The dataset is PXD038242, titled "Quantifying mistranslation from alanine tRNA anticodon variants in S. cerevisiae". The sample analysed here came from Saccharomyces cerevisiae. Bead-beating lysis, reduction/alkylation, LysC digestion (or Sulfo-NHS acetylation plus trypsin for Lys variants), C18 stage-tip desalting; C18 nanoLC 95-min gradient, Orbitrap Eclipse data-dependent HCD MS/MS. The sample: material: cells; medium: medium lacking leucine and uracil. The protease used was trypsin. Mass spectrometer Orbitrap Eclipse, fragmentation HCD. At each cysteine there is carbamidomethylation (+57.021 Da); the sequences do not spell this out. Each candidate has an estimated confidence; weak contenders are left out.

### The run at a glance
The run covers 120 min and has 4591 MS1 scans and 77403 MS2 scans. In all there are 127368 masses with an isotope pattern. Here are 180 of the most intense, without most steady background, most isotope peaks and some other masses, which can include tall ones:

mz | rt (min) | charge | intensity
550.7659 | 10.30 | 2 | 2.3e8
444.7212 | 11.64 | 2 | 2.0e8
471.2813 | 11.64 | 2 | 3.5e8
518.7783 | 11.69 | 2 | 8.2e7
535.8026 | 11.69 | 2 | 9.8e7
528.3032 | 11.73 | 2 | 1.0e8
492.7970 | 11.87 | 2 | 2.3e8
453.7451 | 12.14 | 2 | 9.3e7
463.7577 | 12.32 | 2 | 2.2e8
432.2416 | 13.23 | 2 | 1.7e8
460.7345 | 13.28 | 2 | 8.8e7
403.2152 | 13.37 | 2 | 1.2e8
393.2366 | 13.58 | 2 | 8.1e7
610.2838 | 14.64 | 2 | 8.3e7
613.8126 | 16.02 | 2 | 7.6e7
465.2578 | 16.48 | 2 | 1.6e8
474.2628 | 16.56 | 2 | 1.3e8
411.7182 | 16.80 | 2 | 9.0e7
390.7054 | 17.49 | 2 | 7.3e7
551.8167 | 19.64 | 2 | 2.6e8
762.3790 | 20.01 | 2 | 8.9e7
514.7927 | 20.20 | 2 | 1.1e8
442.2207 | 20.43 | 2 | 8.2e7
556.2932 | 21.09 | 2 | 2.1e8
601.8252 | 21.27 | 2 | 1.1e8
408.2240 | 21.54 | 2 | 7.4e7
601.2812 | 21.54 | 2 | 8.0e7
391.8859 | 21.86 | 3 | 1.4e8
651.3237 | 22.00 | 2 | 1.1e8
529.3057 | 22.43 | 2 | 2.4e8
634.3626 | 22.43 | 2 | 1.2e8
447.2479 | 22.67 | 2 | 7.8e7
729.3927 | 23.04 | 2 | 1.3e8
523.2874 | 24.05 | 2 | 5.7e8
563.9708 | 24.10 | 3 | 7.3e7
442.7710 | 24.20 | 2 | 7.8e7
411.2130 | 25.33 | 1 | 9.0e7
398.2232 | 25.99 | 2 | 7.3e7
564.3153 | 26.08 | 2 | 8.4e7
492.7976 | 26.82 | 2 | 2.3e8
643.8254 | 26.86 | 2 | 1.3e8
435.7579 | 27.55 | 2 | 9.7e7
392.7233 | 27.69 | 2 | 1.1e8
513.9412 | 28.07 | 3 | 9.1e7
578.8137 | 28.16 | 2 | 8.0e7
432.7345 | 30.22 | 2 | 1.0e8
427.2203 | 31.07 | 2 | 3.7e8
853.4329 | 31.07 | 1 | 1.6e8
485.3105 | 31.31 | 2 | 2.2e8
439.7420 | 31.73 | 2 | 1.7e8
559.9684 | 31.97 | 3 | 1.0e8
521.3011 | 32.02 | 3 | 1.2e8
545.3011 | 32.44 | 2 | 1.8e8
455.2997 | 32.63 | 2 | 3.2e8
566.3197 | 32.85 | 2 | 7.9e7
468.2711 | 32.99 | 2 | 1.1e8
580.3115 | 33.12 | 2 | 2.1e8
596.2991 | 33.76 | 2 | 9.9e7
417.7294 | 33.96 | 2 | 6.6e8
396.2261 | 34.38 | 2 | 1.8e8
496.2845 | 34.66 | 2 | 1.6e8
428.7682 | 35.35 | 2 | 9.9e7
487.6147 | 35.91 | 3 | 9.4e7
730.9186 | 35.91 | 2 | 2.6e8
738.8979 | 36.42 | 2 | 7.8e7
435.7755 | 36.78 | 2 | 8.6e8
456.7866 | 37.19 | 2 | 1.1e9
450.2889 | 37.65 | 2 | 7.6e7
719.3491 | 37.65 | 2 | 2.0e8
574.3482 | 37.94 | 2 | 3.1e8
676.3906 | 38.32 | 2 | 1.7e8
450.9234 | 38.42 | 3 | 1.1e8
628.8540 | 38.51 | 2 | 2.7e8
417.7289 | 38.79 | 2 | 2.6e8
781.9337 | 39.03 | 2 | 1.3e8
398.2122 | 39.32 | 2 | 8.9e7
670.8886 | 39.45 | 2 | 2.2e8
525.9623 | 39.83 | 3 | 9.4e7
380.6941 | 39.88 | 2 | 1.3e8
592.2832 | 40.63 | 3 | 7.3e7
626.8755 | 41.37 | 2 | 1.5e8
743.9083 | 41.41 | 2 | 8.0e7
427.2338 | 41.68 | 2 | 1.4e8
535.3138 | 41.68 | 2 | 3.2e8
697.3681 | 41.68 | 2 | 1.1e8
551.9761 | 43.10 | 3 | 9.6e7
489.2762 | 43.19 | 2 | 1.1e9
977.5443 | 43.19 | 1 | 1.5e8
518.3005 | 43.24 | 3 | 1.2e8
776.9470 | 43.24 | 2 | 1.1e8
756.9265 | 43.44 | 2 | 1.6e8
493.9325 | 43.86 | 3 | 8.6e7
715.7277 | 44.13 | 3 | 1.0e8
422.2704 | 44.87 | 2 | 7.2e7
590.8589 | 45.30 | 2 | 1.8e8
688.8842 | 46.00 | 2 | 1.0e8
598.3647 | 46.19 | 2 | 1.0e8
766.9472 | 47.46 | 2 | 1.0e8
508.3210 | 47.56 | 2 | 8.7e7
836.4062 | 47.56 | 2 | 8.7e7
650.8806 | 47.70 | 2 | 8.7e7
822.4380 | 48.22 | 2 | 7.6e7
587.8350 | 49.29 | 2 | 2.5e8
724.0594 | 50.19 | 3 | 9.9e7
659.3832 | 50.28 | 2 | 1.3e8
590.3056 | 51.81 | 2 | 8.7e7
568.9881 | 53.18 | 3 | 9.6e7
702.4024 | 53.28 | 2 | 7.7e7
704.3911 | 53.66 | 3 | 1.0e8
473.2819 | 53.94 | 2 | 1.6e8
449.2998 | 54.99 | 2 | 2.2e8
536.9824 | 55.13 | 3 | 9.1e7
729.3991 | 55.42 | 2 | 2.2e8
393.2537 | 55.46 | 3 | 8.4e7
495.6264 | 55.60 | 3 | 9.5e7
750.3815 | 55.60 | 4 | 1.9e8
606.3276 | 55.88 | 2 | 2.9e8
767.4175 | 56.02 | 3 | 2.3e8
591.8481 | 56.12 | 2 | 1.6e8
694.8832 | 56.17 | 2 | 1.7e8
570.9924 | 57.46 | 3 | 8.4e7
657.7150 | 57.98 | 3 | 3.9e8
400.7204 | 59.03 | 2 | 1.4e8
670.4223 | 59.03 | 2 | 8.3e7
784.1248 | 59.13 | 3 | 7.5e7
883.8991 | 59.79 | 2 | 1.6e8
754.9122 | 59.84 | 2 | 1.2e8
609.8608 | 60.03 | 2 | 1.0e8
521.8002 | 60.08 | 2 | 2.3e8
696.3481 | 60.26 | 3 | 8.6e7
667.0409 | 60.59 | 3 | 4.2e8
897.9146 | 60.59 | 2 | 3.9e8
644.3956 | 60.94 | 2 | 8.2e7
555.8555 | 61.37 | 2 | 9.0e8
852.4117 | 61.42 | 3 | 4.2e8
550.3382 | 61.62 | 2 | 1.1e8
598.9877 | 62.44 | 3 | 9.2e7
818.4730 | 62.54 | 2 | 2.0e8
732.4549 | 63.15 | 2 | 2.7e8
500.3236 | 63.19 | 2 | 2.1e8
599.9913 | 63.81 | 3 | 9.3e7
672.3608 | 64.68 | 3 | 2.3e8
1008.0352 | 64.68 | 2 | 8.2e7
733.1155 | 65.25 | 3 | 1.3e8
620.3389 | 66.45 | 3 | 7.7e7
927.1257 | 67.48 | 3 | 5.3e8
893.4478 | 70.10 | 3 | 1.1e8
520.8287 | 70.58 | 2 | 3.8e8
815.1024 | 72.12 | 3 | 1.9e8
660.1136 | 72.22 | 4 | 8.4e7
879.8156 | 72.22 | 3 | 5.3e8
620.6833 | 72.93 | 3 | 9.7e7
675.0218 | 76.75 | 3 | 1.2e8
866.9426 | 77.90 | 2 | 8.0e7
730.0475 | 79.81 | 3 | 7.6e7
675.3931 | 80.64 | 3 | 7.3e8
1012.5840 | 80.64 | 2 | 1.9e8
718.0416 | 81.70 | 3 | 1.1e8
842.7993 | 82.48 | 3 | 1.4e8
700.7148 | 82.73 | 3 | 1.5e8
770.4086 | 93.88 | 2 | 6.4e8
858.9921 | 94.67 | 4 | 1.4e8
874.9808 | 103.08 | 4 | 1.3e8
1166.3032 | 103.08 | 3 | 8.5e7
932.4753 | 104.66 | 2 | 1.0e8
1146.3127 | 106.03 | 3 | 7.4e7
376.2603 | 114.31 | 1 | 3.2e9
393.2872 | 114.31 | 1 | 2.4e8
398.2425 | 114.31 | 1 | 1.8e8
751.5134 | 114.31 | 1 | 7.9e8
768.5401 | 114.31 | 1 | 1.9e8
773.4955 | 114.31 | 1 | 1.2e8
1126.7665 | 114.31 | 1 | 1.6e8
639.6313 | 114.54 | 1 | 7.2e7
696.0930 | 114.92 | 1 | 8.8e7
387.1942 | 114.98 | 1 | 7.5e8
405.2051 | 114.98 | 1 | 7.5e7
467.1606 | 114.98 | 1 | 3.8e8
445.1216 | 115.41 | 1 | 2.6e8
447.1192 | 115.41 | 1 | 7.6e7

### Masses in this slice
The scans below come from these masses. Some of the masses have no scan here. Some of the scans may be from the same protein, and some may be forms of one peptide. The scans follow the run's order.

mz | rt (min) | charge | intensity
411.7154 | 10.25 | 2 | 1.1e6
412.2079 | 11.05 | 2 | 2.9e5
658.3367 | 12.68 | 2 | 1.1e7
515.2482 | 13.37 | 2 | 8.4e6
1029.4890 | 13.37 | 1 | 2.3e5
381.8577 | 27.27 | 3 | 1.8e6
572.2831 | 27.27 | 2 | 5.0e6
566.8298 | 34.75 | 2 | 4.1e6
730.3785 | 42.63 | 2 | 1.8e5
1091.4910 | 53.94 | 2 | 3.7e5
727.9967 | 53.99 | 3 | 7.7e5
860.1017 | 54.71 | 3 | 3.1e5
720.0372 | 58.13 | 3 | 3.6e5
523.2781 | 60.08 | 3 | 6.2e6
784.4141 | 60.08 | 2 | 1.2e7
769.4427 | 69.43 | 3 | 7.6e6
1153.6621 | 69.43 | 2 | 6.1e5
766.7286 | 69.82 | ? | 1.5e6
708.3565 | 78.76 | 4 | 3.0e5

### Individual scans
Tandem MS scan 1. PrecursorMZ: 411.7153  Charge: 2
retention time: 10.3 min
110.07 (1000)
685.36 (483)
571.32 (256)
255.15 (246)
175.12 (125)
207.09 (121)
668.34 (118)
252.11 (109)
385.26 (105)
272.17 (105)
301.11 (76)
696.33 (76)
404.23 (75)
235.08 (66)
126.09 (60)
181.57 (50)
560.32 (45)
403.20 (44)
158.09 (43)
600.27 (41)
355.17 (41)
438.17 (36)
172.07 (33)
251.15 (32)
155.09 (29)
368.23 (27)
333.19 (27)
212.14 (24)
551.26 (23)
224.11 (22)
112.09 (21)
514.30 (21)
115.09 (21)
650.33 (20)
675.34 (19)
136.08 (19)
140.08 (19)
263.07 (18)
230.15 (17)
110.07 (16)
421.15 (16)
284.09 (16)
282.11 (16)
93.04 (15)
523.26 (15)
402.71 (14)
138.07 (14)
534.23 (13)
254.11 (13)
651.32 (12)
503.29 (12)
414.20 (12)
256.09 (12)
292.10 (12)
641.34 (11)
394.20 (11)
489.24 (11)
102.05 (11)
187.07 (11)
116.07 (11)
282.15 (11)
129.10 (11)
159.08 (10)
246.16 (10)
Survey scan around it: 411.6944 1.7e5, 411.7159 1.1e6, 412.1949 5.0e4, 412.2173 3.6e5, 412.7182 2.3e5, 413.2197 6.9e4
What each peak is:
175.12  y1
272.17  y2
385.26  y3
514.30  y4
571.32  y5
685.36  y6
252.11  b2
438.17  b4
551.26  b5
158.09  y1-NH3
255.15  y2-NH3
368.23  y3-NH3
668.34  y6-NH3
235.08  b2-NH3
292.10  b3-NH3
421.15  b4-NH3
534.23  b5-NH3
224.11  a2
523.26  a5
402.71  precursor-H2O²⁺
403.20  precursor-NH3²⁺
159.08  GE-CO internal
172.07  NG internal
187.07  GE internal
301.11  NGE internal
414.20  NGEL internal
102.05  imm E
110.07  imm H
112.09  imm R-NH3
Shortlist:
  HNGELPR 99%
Likely co-fragmented peptide: M(ox)DGVASAR, 2+, precursor 411.69. Ions: y2 246.16, b2 263.07, y3 333.19, y4 404.23, y5 503.29, y6 560.32, y7 675.34

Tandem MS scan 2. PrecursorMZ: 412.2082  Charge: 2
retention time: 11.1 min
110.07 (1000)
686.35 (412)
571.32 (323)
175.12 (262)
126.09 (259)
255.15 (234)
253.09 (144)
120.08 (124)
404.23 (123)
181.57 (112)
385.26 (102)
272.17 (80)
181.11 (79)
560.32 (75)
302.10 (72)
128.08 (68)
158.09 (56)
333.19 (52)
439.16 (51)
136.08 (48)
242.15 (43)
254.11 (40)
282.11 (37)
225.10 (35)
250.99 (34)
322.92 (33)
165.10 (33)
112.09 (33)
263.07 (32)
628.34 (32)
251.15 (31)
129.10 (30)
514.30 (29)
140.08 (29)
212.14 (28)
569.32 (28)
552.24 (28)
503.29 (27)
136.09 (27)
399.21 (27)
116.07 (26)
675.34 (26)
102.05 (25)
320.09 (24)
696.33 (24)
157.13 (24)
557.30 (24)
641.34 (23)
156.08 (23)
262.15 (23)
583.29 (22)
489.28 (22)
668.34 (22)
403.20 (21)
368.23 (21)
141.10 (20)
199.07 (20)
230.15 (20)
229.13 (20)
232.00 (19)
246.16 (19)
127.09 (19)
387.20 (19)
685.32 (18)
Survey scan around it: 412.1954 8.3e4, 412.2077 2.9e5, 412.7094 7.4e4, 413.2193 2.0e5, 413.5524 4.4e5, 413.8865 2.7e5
Against scan 1, the neutral mass is about 0.99 Da heavier. Shared peaks include scan 1's y1, y2, y3, y4 and y5. Moved by the same mass: scan 1's b2 to 253.09, b4 to 439.16, b5 to 552.24, y6 to 686.35.
What each peak is:
175.12  y1
272.17  y2
385.26  y3
514.30  y4
571.32  y5
686.35  y6
253.09  b2
439.16  b4
552.24  b5
158.09  y1-NH3
255.15  y2-NH3
368.23  y3-NH3
668.34  y6-H2O
225.10  a2
403.20  precursor-H2O²⁺
302.10  N(deam)GE internal
102.05  imm E
110.07  imm H
112.09  imm R-NH3
Shortlist:
  HN(deam)GELPR 99%

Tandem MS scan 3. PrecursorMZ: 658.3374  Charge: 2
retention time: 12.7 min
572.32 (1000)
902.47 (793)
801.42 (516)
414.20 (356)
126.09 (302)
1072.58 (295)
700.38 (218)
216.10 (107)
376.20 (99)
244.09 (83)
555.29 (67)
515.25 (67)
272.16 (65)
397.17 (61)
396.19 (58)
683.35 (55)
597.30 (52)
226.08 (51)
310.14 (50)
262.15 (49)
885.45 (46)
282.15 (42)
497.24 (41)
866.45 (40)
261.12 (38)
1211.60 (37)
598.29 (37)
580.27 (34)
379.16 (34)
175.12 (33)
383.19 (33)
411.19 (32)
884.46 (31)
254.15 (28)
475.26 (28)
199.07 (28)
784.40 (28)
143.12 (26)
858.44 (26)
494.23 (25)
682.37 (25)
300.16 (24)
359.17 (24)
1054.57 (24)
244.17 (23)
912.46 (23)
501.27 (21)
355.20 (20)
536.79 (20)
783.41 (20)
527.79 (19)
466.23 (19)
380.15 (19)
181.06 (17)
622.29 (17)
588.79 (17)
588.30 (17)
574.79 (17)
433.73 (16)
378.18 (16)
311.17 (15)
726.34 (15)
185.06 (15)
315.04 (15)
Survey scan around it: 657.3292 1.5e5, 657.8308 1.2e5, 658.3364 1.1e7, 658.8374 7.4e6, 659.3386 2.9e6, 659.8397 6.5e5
What each peak is:
175.12  y1
262.15  y2
376.20  y3
475.26  y4
572.32  y5
700.38  y6
801.42  y7
902.47  y8
1072.58  y9
536.79  y9²⁺
244.09  b2
414.20  b3
515.25  b4
359.17  y3-NH3
555.29  y5-NH3
682.37  y6-H2O
683.35  y6-NH3
783.41  y7-H2O
784.40  y7-NH3
884.46  y8-H2O
885.45  y8-NH3
1054.57  y9-H2O
527.79  y9-H2O²⁺
226.08  b2-H2O
396.19  b3-H2O
397.17  b3-NH3
497.24  b4-H2O
598.29  b5-H2O
726.34  b6-H2O
216.10  a2
244.17  K(ac)T-CO internal
254.15  K(ac)T-H2O internal
272.16  K(ac)T internal
282.15  EK(ac)-H2O internal
300.16  EK(ac) internal
311.17  PVN internal
501.27  K(ac)TTQ internal
126.09  imm K(ac)-NH3
143.12  imm K(ac)
Shortlist:
  NEK(ac)TTQPVNSR 99%

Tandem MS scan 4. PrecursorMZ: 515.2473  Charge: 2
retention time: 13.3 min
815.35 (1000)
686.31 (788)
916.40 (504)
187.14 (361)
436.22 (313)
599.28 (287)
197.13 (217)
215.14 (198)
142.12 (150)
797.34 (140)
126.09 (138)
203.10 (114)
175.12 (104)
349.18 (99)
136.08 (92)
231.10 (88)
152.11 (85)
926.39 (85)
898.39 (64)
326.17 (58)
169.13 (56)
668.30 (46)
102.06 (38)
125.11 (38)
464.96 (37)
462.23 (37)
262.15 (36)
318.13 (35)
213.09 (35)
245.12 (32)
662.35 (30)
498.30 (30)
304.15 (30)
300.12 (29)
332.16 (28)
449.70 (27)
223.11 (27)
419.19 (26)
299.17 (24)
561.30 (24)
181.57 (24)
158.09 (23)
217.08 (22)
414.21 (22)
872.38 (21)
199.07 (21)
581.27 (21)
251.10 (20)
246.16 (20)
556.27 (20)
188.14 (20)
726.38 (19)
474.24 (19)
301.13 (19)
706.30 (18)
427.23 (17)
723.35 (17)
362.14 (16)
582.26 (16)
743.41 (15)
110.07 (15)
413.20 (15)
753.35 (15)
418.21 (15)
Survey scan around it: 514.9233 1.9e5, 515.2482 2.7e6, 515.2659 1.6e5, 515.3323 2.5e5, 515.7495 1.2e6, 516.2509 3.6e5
What each peak is:
175.12  y1
262.15  y2
349.18  y3
436.22  y4
599.28  y5
686.31  y6
815.35  y7
916.40  y8
215.14  b2
158.09  y1-NH3
245.12  y2-NH3
332.16  y3-NH3
418.21  y4-H2O
419.19  y4-NH3
581.27  y5-H2O
582.26  y5-NH3
668.30  y6-H2O
797.34  y7-H2O
898.39  y8-H2O
449.70  y8-H2O²⁺
197.13  b2-H2O
326.17  b3-H2O
413.20  b4-H2O
187.14  a2
199.07  ES-H2O internal
203.10  TE-CO internal
213.09  TE-H2O internal
217.08  ES internal
223.11  SY-CO internal
231.10  TE internal
251.10  SY internal
300.12  TES-H2O internal
318.13  TES internal
102.06  imm E
136.08  imm Y
Shortlist:
  LTESYSSSR 99%

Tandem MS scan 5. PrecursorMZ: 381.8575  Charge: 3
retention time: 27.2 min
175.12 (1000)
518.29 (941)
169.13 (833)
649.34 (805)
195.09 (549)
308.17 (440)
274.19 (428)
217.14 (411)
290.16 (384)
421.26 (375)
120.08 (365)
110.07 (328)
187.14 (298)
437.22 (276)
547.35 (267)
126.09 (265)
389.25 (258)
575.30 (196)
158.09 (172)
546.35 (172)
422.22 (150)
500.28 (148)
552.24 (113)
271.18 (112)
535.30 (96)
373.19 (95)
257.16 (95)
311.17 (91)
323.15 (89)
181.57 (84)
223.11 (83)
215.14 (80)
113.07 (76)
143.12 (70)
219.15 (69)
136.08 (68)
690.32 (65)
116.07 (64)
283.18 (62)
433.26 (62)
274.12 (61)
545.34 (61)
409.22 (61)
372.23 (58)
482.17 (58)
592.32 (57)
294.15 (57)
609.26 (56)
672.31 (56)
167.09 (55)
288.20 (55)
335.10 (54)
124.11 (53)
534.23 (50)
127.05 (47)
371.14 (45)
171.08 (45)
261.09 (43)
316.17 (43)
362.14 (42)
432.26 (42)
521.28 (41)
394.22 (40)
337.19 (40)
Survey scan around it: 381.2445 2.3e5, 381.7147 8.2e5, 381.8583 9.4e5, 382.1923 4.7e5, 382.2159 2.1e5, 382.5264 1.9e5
What each peak is:
175.12  y1
274.19  y2
421.26  y3
535.30  y4
592.32  y5
195.09  b2
308.17  b3
437.22  b4
552.24  b5
609.26  b6
158.09  y1-NH3
257.16  y2-NH3
575.30  y5-NH3
690.32  y6-NH3
290.16  b3-H2O
534.23  b5-H2O
167.09  a2
409.22  a4
110.07  imm H
120.08  imm F
Shortlist:
  HGLEDGNFVR 99%

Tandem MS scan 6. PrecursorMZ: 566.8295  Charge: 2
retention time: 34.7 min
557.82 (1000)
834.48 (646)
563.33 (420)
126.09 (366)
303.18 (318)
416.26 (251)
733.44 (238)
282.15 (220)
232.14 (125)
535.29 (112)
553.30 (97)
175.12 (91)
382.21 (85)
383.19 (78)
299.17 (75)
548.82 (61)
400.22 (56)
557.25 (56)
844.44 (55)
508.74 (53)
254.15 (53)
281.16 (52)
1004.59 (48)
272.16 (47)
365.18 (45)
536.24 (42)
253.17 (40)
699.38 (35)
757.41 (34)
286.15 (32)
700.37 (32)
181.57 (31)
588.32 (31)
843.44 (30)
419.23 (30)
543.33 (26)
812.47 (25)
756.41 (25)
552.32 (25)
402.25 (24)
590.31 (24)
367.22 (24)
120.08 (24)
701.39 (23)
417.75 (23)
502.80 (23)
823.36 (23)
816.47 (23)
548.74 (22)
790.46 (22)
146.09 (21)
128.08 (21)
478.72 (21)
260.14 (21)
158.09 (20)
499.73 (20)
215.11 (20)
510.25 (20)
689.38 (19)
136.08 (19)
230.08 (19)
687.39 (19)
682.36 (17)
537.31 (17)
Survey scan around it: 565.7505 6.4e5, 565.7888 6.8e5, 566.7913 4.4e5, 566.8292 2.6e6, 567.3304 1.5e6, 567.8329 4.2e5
What each peak is:
175.12  y1
232.14  y2
303.18  y3
416.26  y4
563.33  y5
733.44  y6
367.22  y6²⁺
834.48  y7
417.75  y7²⁺
1004.59  y8
502.80  y8²⁺
299.17  b2
400.22  b3
158.09  y1-NH3
215.11  y2-NH3
286.15  y3-NH3
816.47  y7-H2O
281.16  b2-H2O
282.15  b2-NH3
382.21  b3-H2O
383.19  b3-NH3
552.32  b4-H2O
553.30  b4-NH3
699.38  b5-H2O
700.37  b5-NH3
812.47  b6-H2O
557.82  precursor-H2O²⁺
254.15  K(ac)T-H2O internal
272.16  K(ac)T internal
419.23  TK(ac)F internal
120.08  imm F
126.09  imm K(ac)-NH3
Shortlist:
  QK(ac)TK(ac)FIAGR 90%

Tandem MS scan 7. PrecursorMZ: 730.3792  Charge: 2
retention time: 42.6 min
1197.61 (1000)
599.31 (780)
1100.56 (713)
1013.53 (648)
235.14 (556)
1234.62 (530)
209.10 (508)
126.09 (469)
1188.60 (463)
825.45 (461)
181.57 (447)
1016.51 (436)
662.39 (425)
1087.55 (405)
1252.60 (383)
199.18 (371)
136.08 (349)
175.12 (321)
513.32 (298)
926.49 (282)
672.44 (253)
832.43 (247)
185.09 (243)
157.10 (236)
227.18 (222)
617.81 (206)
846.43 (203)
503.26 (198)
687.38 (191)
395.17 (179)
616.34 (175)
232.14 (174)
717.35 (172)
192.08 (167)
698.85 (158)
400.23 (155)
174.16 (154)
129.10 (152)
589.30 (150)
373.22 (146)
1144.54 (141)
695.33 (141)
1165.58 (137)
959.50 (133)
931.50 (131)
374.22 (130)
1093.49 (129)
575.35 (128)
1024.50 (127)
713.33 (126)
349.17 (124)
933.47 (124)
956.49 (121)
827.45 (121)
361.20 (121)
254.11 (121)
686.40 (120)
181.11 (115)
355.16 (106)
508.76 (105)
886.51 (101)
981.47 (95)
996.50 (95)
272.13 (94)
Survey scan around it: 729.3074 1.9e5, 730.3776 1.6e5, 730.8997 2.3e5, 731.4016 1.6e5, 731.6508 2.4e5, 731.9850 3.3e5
What each peak is:
175.12  y1
575.35  y5
662.39  y6
825.45  y7
926.49  y8
1013.53  y9
1100.56  y10
1197.61  y11
599.31  y11²⁺
996.50  y9-NH3
235.14  a2
254.11  PSS-H2O internal
272.13  PSS internal
136.08  imm Y
Shortlist:
  YVPSSTYSSVTLR 99%

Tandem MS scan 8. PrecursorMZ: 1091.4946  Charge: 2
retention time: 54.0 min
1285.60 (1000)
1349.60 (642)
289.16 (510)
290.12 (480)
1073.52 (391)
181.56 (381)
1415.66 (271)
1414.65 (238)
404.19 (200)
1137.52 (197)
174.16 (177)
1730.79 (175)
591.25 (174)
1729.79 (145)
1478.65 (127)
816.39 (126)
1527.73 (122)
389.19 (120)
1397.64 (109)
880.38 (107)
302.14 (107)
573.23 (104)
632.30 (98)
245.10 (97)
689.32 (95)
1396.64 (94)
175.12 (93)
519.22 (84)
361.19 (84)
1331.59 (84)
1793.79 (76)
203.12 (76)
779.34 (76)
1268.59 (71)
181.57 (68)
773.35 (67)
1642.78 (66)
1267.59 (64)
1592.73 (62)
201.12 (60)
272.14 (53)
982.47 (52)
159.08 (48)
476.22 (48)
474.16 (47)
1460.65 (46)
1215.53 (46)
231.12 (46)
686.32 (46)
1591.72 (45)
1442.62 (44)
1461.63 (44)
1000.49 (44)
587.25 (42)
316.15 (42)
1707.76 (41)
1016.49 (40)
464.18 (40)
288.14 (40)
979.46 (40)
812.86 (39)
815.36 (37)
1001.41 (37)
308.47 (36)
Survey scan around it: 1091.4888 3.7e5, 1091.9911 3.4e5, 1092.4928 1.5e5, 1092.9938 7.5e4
What each peak is:
175.12  y1
289.16  y2
404.19  y3
519.22  y4
632.30  y5
779.34  y6
880.38  y7
979.46  y8
1137.52  y10
1349.60  y12
1478.65  y13
1591.72  y14
1793.79  y16
159.08  b2
290.12  b3
389.19  b4
476.22  b5
591.25  b6
272.14  y2-NH3
816.39  y7-CH4SO
1073.52  y10-CH4SO
1285.60  y12-CH4SO
1331.59  y12-H2O
1414.65  y13-CH4SO
1460.65  y13-H2O
1461.63  y13-NH3
1527.73  y14-CH4SO
1729.79  y16-CH4SO
573.23  b6-H2O
686.32  b7-H2O
815.36  b8-H2O
361.19  a4
201.12  TV internal
203.12  MV-CO internal
231.12  MV internal
288.14  GMV internal
302.14  VSD internal
316.15  SDI internal
1415.66  y13-CH4SO 13C
1592.73  y14 13C
1730.79  y16-CH4SO 13C
Shortlist:
  TGMVSDIEPDGTVTM(ox)LDDNR 99%

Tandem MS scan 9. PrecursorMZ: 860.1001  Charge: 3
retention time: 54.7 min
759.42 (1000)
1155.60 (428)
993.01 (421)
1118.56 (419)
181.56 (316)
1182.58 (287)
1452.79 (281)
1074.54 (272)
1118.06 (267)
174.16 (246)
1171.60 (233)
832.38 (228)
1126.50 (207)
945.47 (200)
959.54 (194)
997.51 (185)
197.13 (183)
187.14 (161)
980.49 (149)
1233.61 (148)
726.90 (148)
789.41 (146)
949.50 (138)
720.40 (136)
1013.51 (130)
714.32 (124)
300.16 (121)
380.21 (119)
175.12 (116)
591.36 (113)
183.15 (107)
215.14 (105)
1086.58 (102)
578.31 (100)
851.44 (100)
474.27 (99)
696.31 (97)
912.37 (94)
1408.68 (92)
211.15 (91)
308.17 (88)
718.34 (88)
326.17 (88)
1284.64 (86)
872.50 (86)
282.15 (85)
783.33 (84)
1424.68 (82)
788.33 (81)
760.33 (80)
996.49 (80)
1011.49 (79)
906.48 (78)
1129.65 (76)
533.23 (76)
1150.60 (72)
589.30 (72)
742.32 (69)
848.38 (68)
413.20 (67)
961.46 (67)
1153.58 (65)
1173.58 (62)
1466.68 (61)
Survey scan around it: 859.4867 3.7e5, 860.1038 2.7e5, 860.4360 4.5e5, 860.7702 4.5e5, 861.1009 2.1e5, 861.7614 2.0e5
What each peak is:
175.12  y1
759.42  y6
380.21  y6²⁺
872.50  y7
959.54  y8
1129.65  y9
1452.79  y12
726.90  y12²⁺
949.50  y16²⁺
993.01  y17²⁺
1074.54  y18²⁺
1118.06  y19²⁺
1182.58  y20²⁺
215.14  b2
1011.49  b9
1126.50  b10
1173.58  y20-H2O²⁺
197.13  b2-H2O
326.17  b3-H2O
413.20  b4-H2O
187.14  a2
183.15  IP-CO internal
211.15  IP internal
282.15  EK(ac)-H2O internal
300.16  EK(ac) internal
1118.56  y19²⁺ 13C
Shortlist:
  LTESYSSSRDPPEK(ac)SIPLCTLR 99%

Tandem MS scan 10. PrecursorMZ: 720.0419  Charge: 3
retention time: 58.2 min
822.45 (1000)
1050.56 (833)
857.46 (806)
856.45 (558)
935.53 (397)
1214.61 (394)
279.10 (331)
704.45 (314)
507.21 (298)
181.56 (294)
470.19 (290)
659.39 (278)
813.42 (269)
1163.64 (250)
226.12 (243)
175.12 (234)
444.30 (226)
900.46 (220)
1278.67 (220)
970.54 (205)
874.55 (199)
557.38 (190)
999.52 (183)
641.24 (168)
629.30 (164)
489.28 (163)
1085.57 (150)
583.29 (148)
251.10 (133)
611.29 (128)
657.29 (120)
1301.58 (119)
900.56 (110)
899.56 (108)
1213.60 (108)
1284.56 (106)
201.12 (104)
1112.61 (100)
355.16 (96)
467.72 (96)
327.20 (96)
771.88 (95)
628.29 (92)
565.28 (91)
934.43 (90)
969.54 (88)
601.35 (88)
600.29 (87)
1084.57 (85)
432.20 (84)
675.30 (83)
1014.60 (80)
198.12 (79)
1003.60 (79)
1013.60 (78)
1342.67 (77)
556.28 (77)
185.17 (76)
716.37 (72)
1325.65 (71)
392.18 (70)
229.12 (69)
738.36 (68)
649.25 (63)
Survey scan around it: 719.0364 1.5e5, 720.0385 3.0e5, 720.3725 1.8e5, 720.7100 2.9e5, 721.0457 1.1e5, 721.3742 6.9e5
What each peak is:
175.12  y1
444.30  y4
557.38  y5
704.45  y6
874.55  y7
1003.60  y8
738.36  b7
1284.56  b12
Shortlist:
  HQLTGSNTDSNEK(ac)FLGLVR 90%

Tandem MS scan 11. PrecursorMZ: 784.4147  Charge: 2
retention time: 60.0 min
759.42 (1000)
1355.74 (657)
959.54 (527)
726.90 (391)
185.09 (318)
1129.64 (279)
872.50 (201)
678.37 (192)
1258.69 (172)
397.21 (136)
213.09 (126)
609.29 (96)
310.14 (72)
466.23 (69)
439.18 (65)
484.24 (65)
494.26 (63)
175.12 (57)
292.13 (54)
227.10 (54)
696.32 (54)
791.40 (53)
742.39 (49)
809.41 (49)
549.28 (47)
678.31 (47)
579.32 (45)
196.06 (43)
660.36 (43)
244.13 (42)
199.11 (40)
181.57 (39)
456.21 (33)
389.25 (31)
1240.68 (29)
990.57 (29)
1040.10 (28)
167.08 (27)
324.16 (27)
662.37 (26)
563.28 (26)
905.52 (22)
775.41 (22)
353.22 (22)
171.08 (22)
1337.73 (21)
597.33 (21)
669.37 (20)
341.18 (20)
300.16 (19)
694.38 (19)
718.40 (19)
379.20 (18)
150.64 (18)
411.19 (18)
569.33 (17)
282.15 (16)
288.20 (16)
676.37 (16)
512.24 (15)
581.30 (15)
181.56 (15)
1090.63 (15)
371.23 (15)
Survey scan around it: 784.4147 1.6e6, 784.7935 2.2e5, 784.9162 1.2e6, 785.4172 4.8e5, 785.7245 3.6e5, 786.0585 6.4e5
Against scan 9, the neutral mass is about 1010.46 Da lighter. Shared peaks include that scan's y1, y6, y7, y8, y9 and y12²⁺.
What each peak is:
175.12  y1
288.20  y2
389.25  y3
549.28  y4
662.37  y5
759.42  y6
872.50  y7
959.54  y8
1129.64  y9
1258.69  y10
1355.74  y11
678.37  y11²⁺
726.90  y12²⁺
213.09  b2
310.14  b3
439.18  b4
609.29  b5
696.32  b6
809.41  b7
742.39  y6-NH3
1240.68  y10-H2O
1337.73  y11-H2O
669.37  y11-H2O²⁺
292.13  b3-H2O
678.31  b6-H2O
791.40  b7-H2O
185.09  a2
282.15  a3
411.19  a4
581.30  a5
775.41  precursor-H2O²⁺
199.11  PE-CO internal
227.10  PE internal
300.16  EK(ac) internal
324.16  PPE internal
353.22  K(ac)SI-H2O internal
371.23  K(ac)SI internal
379.20  PEK(ac)-H2O internal
397.21  PEK(ac) internal
484.24  PEK(ac)S internal
494.26  PPEK(ac) internal
597.33  PEK(ac)SI internal
694.38  PPEK(ac)SI internal
Shortlist:
  DPPEK(ac)SIPLCTLR 99%

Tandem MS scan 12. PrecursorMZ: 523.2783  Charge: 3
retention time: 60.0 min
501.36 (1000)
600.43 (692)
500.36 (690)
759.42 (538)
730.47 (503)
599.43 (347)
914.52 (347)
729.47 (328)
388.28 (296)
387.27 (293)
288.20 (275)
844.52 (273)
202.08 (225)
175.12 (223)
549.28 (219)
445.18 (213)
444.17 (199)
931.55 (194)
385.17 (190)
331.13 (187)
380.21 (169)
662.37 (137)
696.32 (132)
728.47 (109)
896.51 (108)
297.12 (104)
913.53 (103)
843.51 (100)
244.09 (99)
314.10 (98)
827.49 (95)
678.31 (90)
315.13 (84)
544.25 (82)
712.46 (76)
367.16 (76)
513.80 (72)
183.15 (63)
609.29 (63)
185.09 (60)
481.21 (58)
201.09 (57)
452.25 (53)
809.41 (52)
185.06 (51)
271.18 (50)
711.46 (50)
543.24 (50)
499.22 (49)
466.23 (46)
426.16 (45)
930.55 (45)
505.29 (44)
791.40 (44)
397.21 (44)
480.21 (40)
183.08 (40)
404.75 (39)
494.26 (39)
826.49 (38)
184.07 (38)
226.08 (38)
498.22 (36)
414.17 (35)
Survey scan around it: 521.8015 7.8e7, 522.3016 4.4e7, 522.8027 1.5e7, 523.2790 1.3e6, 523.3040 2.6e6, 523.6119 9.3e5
The same neutral mass as scan 11, at another charge and at about the same time. Shared peaks include scan 11's b5, b6, b7, y1, y2, y4, y5 and y6.
What each peak is:
175.12  y1
288.20  y2
549.28  y4
662.37  y5
759.42  y6
380.21  y6²⁺
609.29  b5
696.32  b6
809.41  b7
271.18  y2-NH3
678.31  b6-H2O
791.40  b7-H2O
185.09  a2
397.21  PEK(ac) internal
494.26  PPEK(ac) internal
Shortlist:
  DPPEK(ac)SIPLCTLR 95%

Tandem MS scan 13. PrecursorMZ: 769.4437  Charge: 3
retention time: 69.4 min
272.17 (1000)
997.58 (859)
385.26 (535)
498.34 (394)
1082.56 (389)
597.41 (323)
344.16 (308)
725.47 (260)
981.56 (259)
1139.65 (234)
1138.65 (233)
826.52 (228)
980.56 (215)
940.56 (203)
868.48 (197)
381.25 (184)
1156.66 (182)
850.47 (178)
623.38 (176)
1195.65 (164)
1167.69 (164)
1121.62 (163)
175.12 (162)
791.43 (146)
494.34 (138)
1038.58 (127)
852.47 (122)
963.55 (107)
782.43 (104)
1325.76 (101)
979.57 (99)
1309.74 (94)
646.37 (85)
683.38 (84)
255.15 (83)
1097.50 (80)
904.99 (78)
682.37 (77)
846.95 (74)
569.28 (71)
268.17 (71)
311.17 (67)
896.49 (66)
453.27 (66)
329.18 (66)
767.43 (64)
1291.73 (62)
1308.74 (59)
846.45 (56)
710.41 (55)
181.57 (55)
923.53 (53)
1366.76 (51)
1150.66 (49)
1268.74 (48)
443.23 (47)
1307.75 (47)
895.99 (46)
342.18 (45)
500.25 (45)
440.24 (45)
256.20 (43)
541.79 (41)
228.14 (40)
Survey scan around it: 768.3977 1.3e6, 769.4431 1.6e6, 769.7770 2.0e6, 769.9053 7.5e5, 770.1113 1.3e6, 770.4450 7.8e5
What each peak is:
175.12  y1
272.17  y2
385.26  y3
498.34  y4
597.41  y5
725.47  y6
826.52  y7
940.56  y8
997.58  y9
1167.69  y10
1268.74  y11
1325.76  y12
268.17  b2
381.25  b3
494.34  b4
623.38  b5
710.41  b6
767.43  b7
868.48  b8
981.56  b9
1038.58  b10
1309.74  b12
1366.76  b13
791.43  b15²⁺
904.99  b17²⁺
255.15  y2-NH3
923.53  y8-NH3
979.57  y9-H2O
980.56  y9-NH3
1150.66  y10-NH3
1307.75  y12-H2O
1308.74  y12-NH3
850.47  b8-H2O
1121.62  b11-H2O
1291.73  b12-H2O
646.37  b12-H2O²⁺
782.43  b15-H2O²⁺
846.45  b16-H2O²⁺
846.95  b16-NH3²⁺
895.99  b17-H2O²⁺
896.49  b17-NH3²⁺
228.14  K(ac)G internal
311.17  GTK(ac)-H2O internal
329.18  GTK(ac) internal
342.18  K(ac)GN internal
443.23  TK(ac)GN internal
453.27  PLLE internal
Shortlist:
  K(ac)PLLESGTLGTK(ac)GNTQVIIPR 30%
  (ac)-KPLLESGTLGTK(ac)GNTQVIIPR 10%
  something unlisted 60%
These differ only in where the modification sits.

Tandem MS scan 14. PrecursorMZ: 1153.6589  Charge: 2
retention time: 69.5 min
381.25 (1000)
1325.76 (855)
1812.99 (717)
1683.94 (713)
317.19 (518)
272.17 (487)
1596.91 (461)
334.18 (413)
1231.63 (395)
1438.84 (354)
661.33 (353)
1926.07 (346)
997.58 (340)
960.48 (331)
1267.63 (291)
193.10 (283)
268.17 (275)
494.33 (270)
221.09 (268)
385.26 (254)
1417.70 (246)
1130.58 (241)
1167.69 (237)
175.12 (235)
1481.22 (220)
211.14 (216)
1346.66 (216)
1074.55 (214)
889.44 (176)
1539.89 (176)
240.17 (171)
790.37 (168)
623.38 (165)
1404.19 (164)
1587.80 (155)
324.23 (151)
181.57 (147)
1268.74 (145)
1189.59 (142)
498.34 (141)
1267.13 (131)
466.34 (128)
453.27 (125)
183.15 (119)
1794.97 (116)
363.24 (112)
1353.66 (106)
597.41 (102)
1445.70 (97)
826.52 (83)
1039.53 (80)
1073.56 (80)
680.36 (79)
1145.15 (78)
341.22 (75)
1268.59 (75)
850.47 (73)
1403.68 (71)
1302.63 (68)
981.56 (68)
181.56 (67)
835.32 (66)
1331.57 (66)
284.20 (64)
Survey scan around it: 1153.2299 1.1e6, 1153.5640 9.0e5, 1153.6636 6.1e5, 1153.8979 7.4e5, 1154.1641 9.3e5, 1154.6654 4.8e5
What each peak is:
175.12  y1
272.17  y2
385.26  y3
498.34  y4
597.41  y5
826.52  y7
997.58  y9
1167.69  y10
1268.74  y11
1325.76  y12
1438.84  y13
1539.89  y14
1596.91  y15
1683.94  y16
1812.99  y17
1926.07  y18
268.17  b2
381.25  b3
494.33  b4
623.38  b5
981.56  b9
1794.97  y17-H2O
363.24  b3-H2O
850.47  b8-H2O
240.17  a2
466.34  a4
1145.15  precursor-NH3²⁺
183.15  PL-CO internal
211.14  PL internal
324.23  PLL internal
341.22  QVI internal
453.27  PLLE internal
Shortlist:
  K(ac)PLLESGTLGTK(ac)GNTQVIIPR 90%

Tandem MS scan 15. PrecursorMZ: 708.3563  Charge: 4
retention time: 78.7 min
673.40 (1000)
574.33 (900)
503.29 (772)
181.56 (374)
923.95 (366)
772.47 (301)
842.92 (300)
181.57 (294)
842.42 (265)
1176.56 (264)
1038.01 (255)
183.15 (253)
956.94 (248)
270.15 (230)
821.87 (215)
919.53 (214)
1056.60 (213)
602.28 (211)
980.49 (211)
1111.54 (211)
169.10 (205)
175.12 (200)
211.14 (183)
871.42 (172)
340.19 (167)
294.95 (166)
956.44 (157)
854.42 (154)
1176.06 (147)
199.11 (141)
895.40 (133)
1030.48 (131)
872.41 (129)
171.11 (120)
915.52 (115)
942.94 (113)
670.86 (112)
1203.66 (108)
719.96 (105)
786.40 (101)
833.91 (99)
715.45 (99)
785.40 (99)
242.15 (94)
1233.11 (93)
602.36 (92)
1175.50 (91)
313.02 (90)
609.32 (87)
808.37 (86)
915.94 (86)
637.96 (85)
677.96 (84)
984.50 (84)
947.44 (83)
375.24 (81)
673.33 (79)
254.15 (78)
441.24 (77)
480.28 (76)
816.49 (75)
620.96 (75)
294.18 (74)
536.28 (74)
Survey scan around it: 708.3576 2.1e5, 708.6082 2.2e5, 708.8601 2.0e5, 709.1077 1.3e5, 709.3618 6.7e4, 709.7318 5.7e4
What each peak is:
175.12  y1
375.24  y3
503.29  y5
574.33  y6
673.40  y7
772.47  y8
919.53  y9
1056.60  y10
1203.66  y11
670.86  y12²⁺
785.40  y14²⁺
842.42  y15²⁺
923.95  y16²⁺
980.49  y17²⁺
1038.01  y18²⁺
1111.54  y19²⁺
1176.06  y20²⁺
854.42  y22³⁺
169.10  b2
270.15  b3
480.28  b5
609.32  b6
871.42  b8
984.50  b9
956.44  b16²⁺
637.96  b16³⁺
833.91  y15-NH3²⁺
947.44  b16-H2O²⁺
242.15  a3
171.11  VA internal
183.15  PL-CO internal
199.11  PT internal
211.14  PL internal
340.19  PLE internal
602.28  PLEFD internal
842.92  y15²⁺ 13C
956.94  b16²⁺ 13C
1176.56  y20²⁺ 13C
Shortlist:
  APTPLEFDIYNNDHFHFVVAGASLR 99%

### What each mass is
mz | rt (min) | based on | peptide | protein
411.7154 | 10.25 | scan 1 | HNGELPR | UBA1
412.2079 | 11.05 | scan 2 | HN(deam)GELPR | UBA1
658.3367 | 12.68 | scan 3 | NEK(ac)TTQPVNSR | UBA1
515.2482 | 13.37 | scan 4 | LTESYSSSR | UBA1
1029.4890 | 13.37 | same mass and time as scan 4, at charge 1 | LTESYSSSR | UBA1
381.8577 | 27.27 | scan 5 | HGLEDGNFVR | UBA1
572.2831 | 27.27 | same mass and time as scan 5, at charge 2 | HGLEDGNFVR | UBA1
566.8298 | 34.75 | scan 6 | QK(ac)TK(ac)FIAGR | UBA1
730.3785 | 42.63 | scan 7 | YVPSSTYSSVTLR | SPC98
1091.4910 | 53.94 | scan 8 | TGMVSDIEPDGTVTM(ox)LDDNR | UBA1
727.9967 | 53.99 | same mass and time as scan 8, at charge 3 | TGMVSDIEPDGTVTM(ox)LDDNR | UBA1
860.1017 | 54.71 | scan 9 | LTESYSSSRDPPEK(ac)SIPLCTLR | UBA1
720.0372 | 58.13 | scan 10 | HQLTGSNTDSNEK(ac)FLGLVR | PEP3
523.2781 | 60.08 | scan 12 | DPPEK(ac)SIPLCTLR | UBA1
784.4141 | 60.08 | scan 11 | DPPEK(ac)SIPLCTLR | UBA1
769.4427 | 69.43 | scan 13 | K(ac)PLLESGTLGTK(ac)GNTQVIIPR (only a guess) | UBA1, if the peptide is right
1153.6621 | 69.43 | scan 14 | K(ac)PLLESGTLGTK(ac)GNTQVIIPR | UBA1
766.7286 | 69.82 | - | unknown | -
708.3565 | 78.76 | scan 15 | APTPLEFDIYNNDHFHFVVAGASLR | UBA1

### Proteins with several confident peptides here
- Scans 1, 2, 3, 4, 5, 6, 8, 9, 11, 12, 14 and 15: 10 peptides of Ubiquitin-activating enzyme E1 1 (UBA1, P22515). These scans cover residues 183-212, 306-312, 406-416, 561-603, 714-738 and 853-861 of its 1024 residues. Scan 13 may belong here too.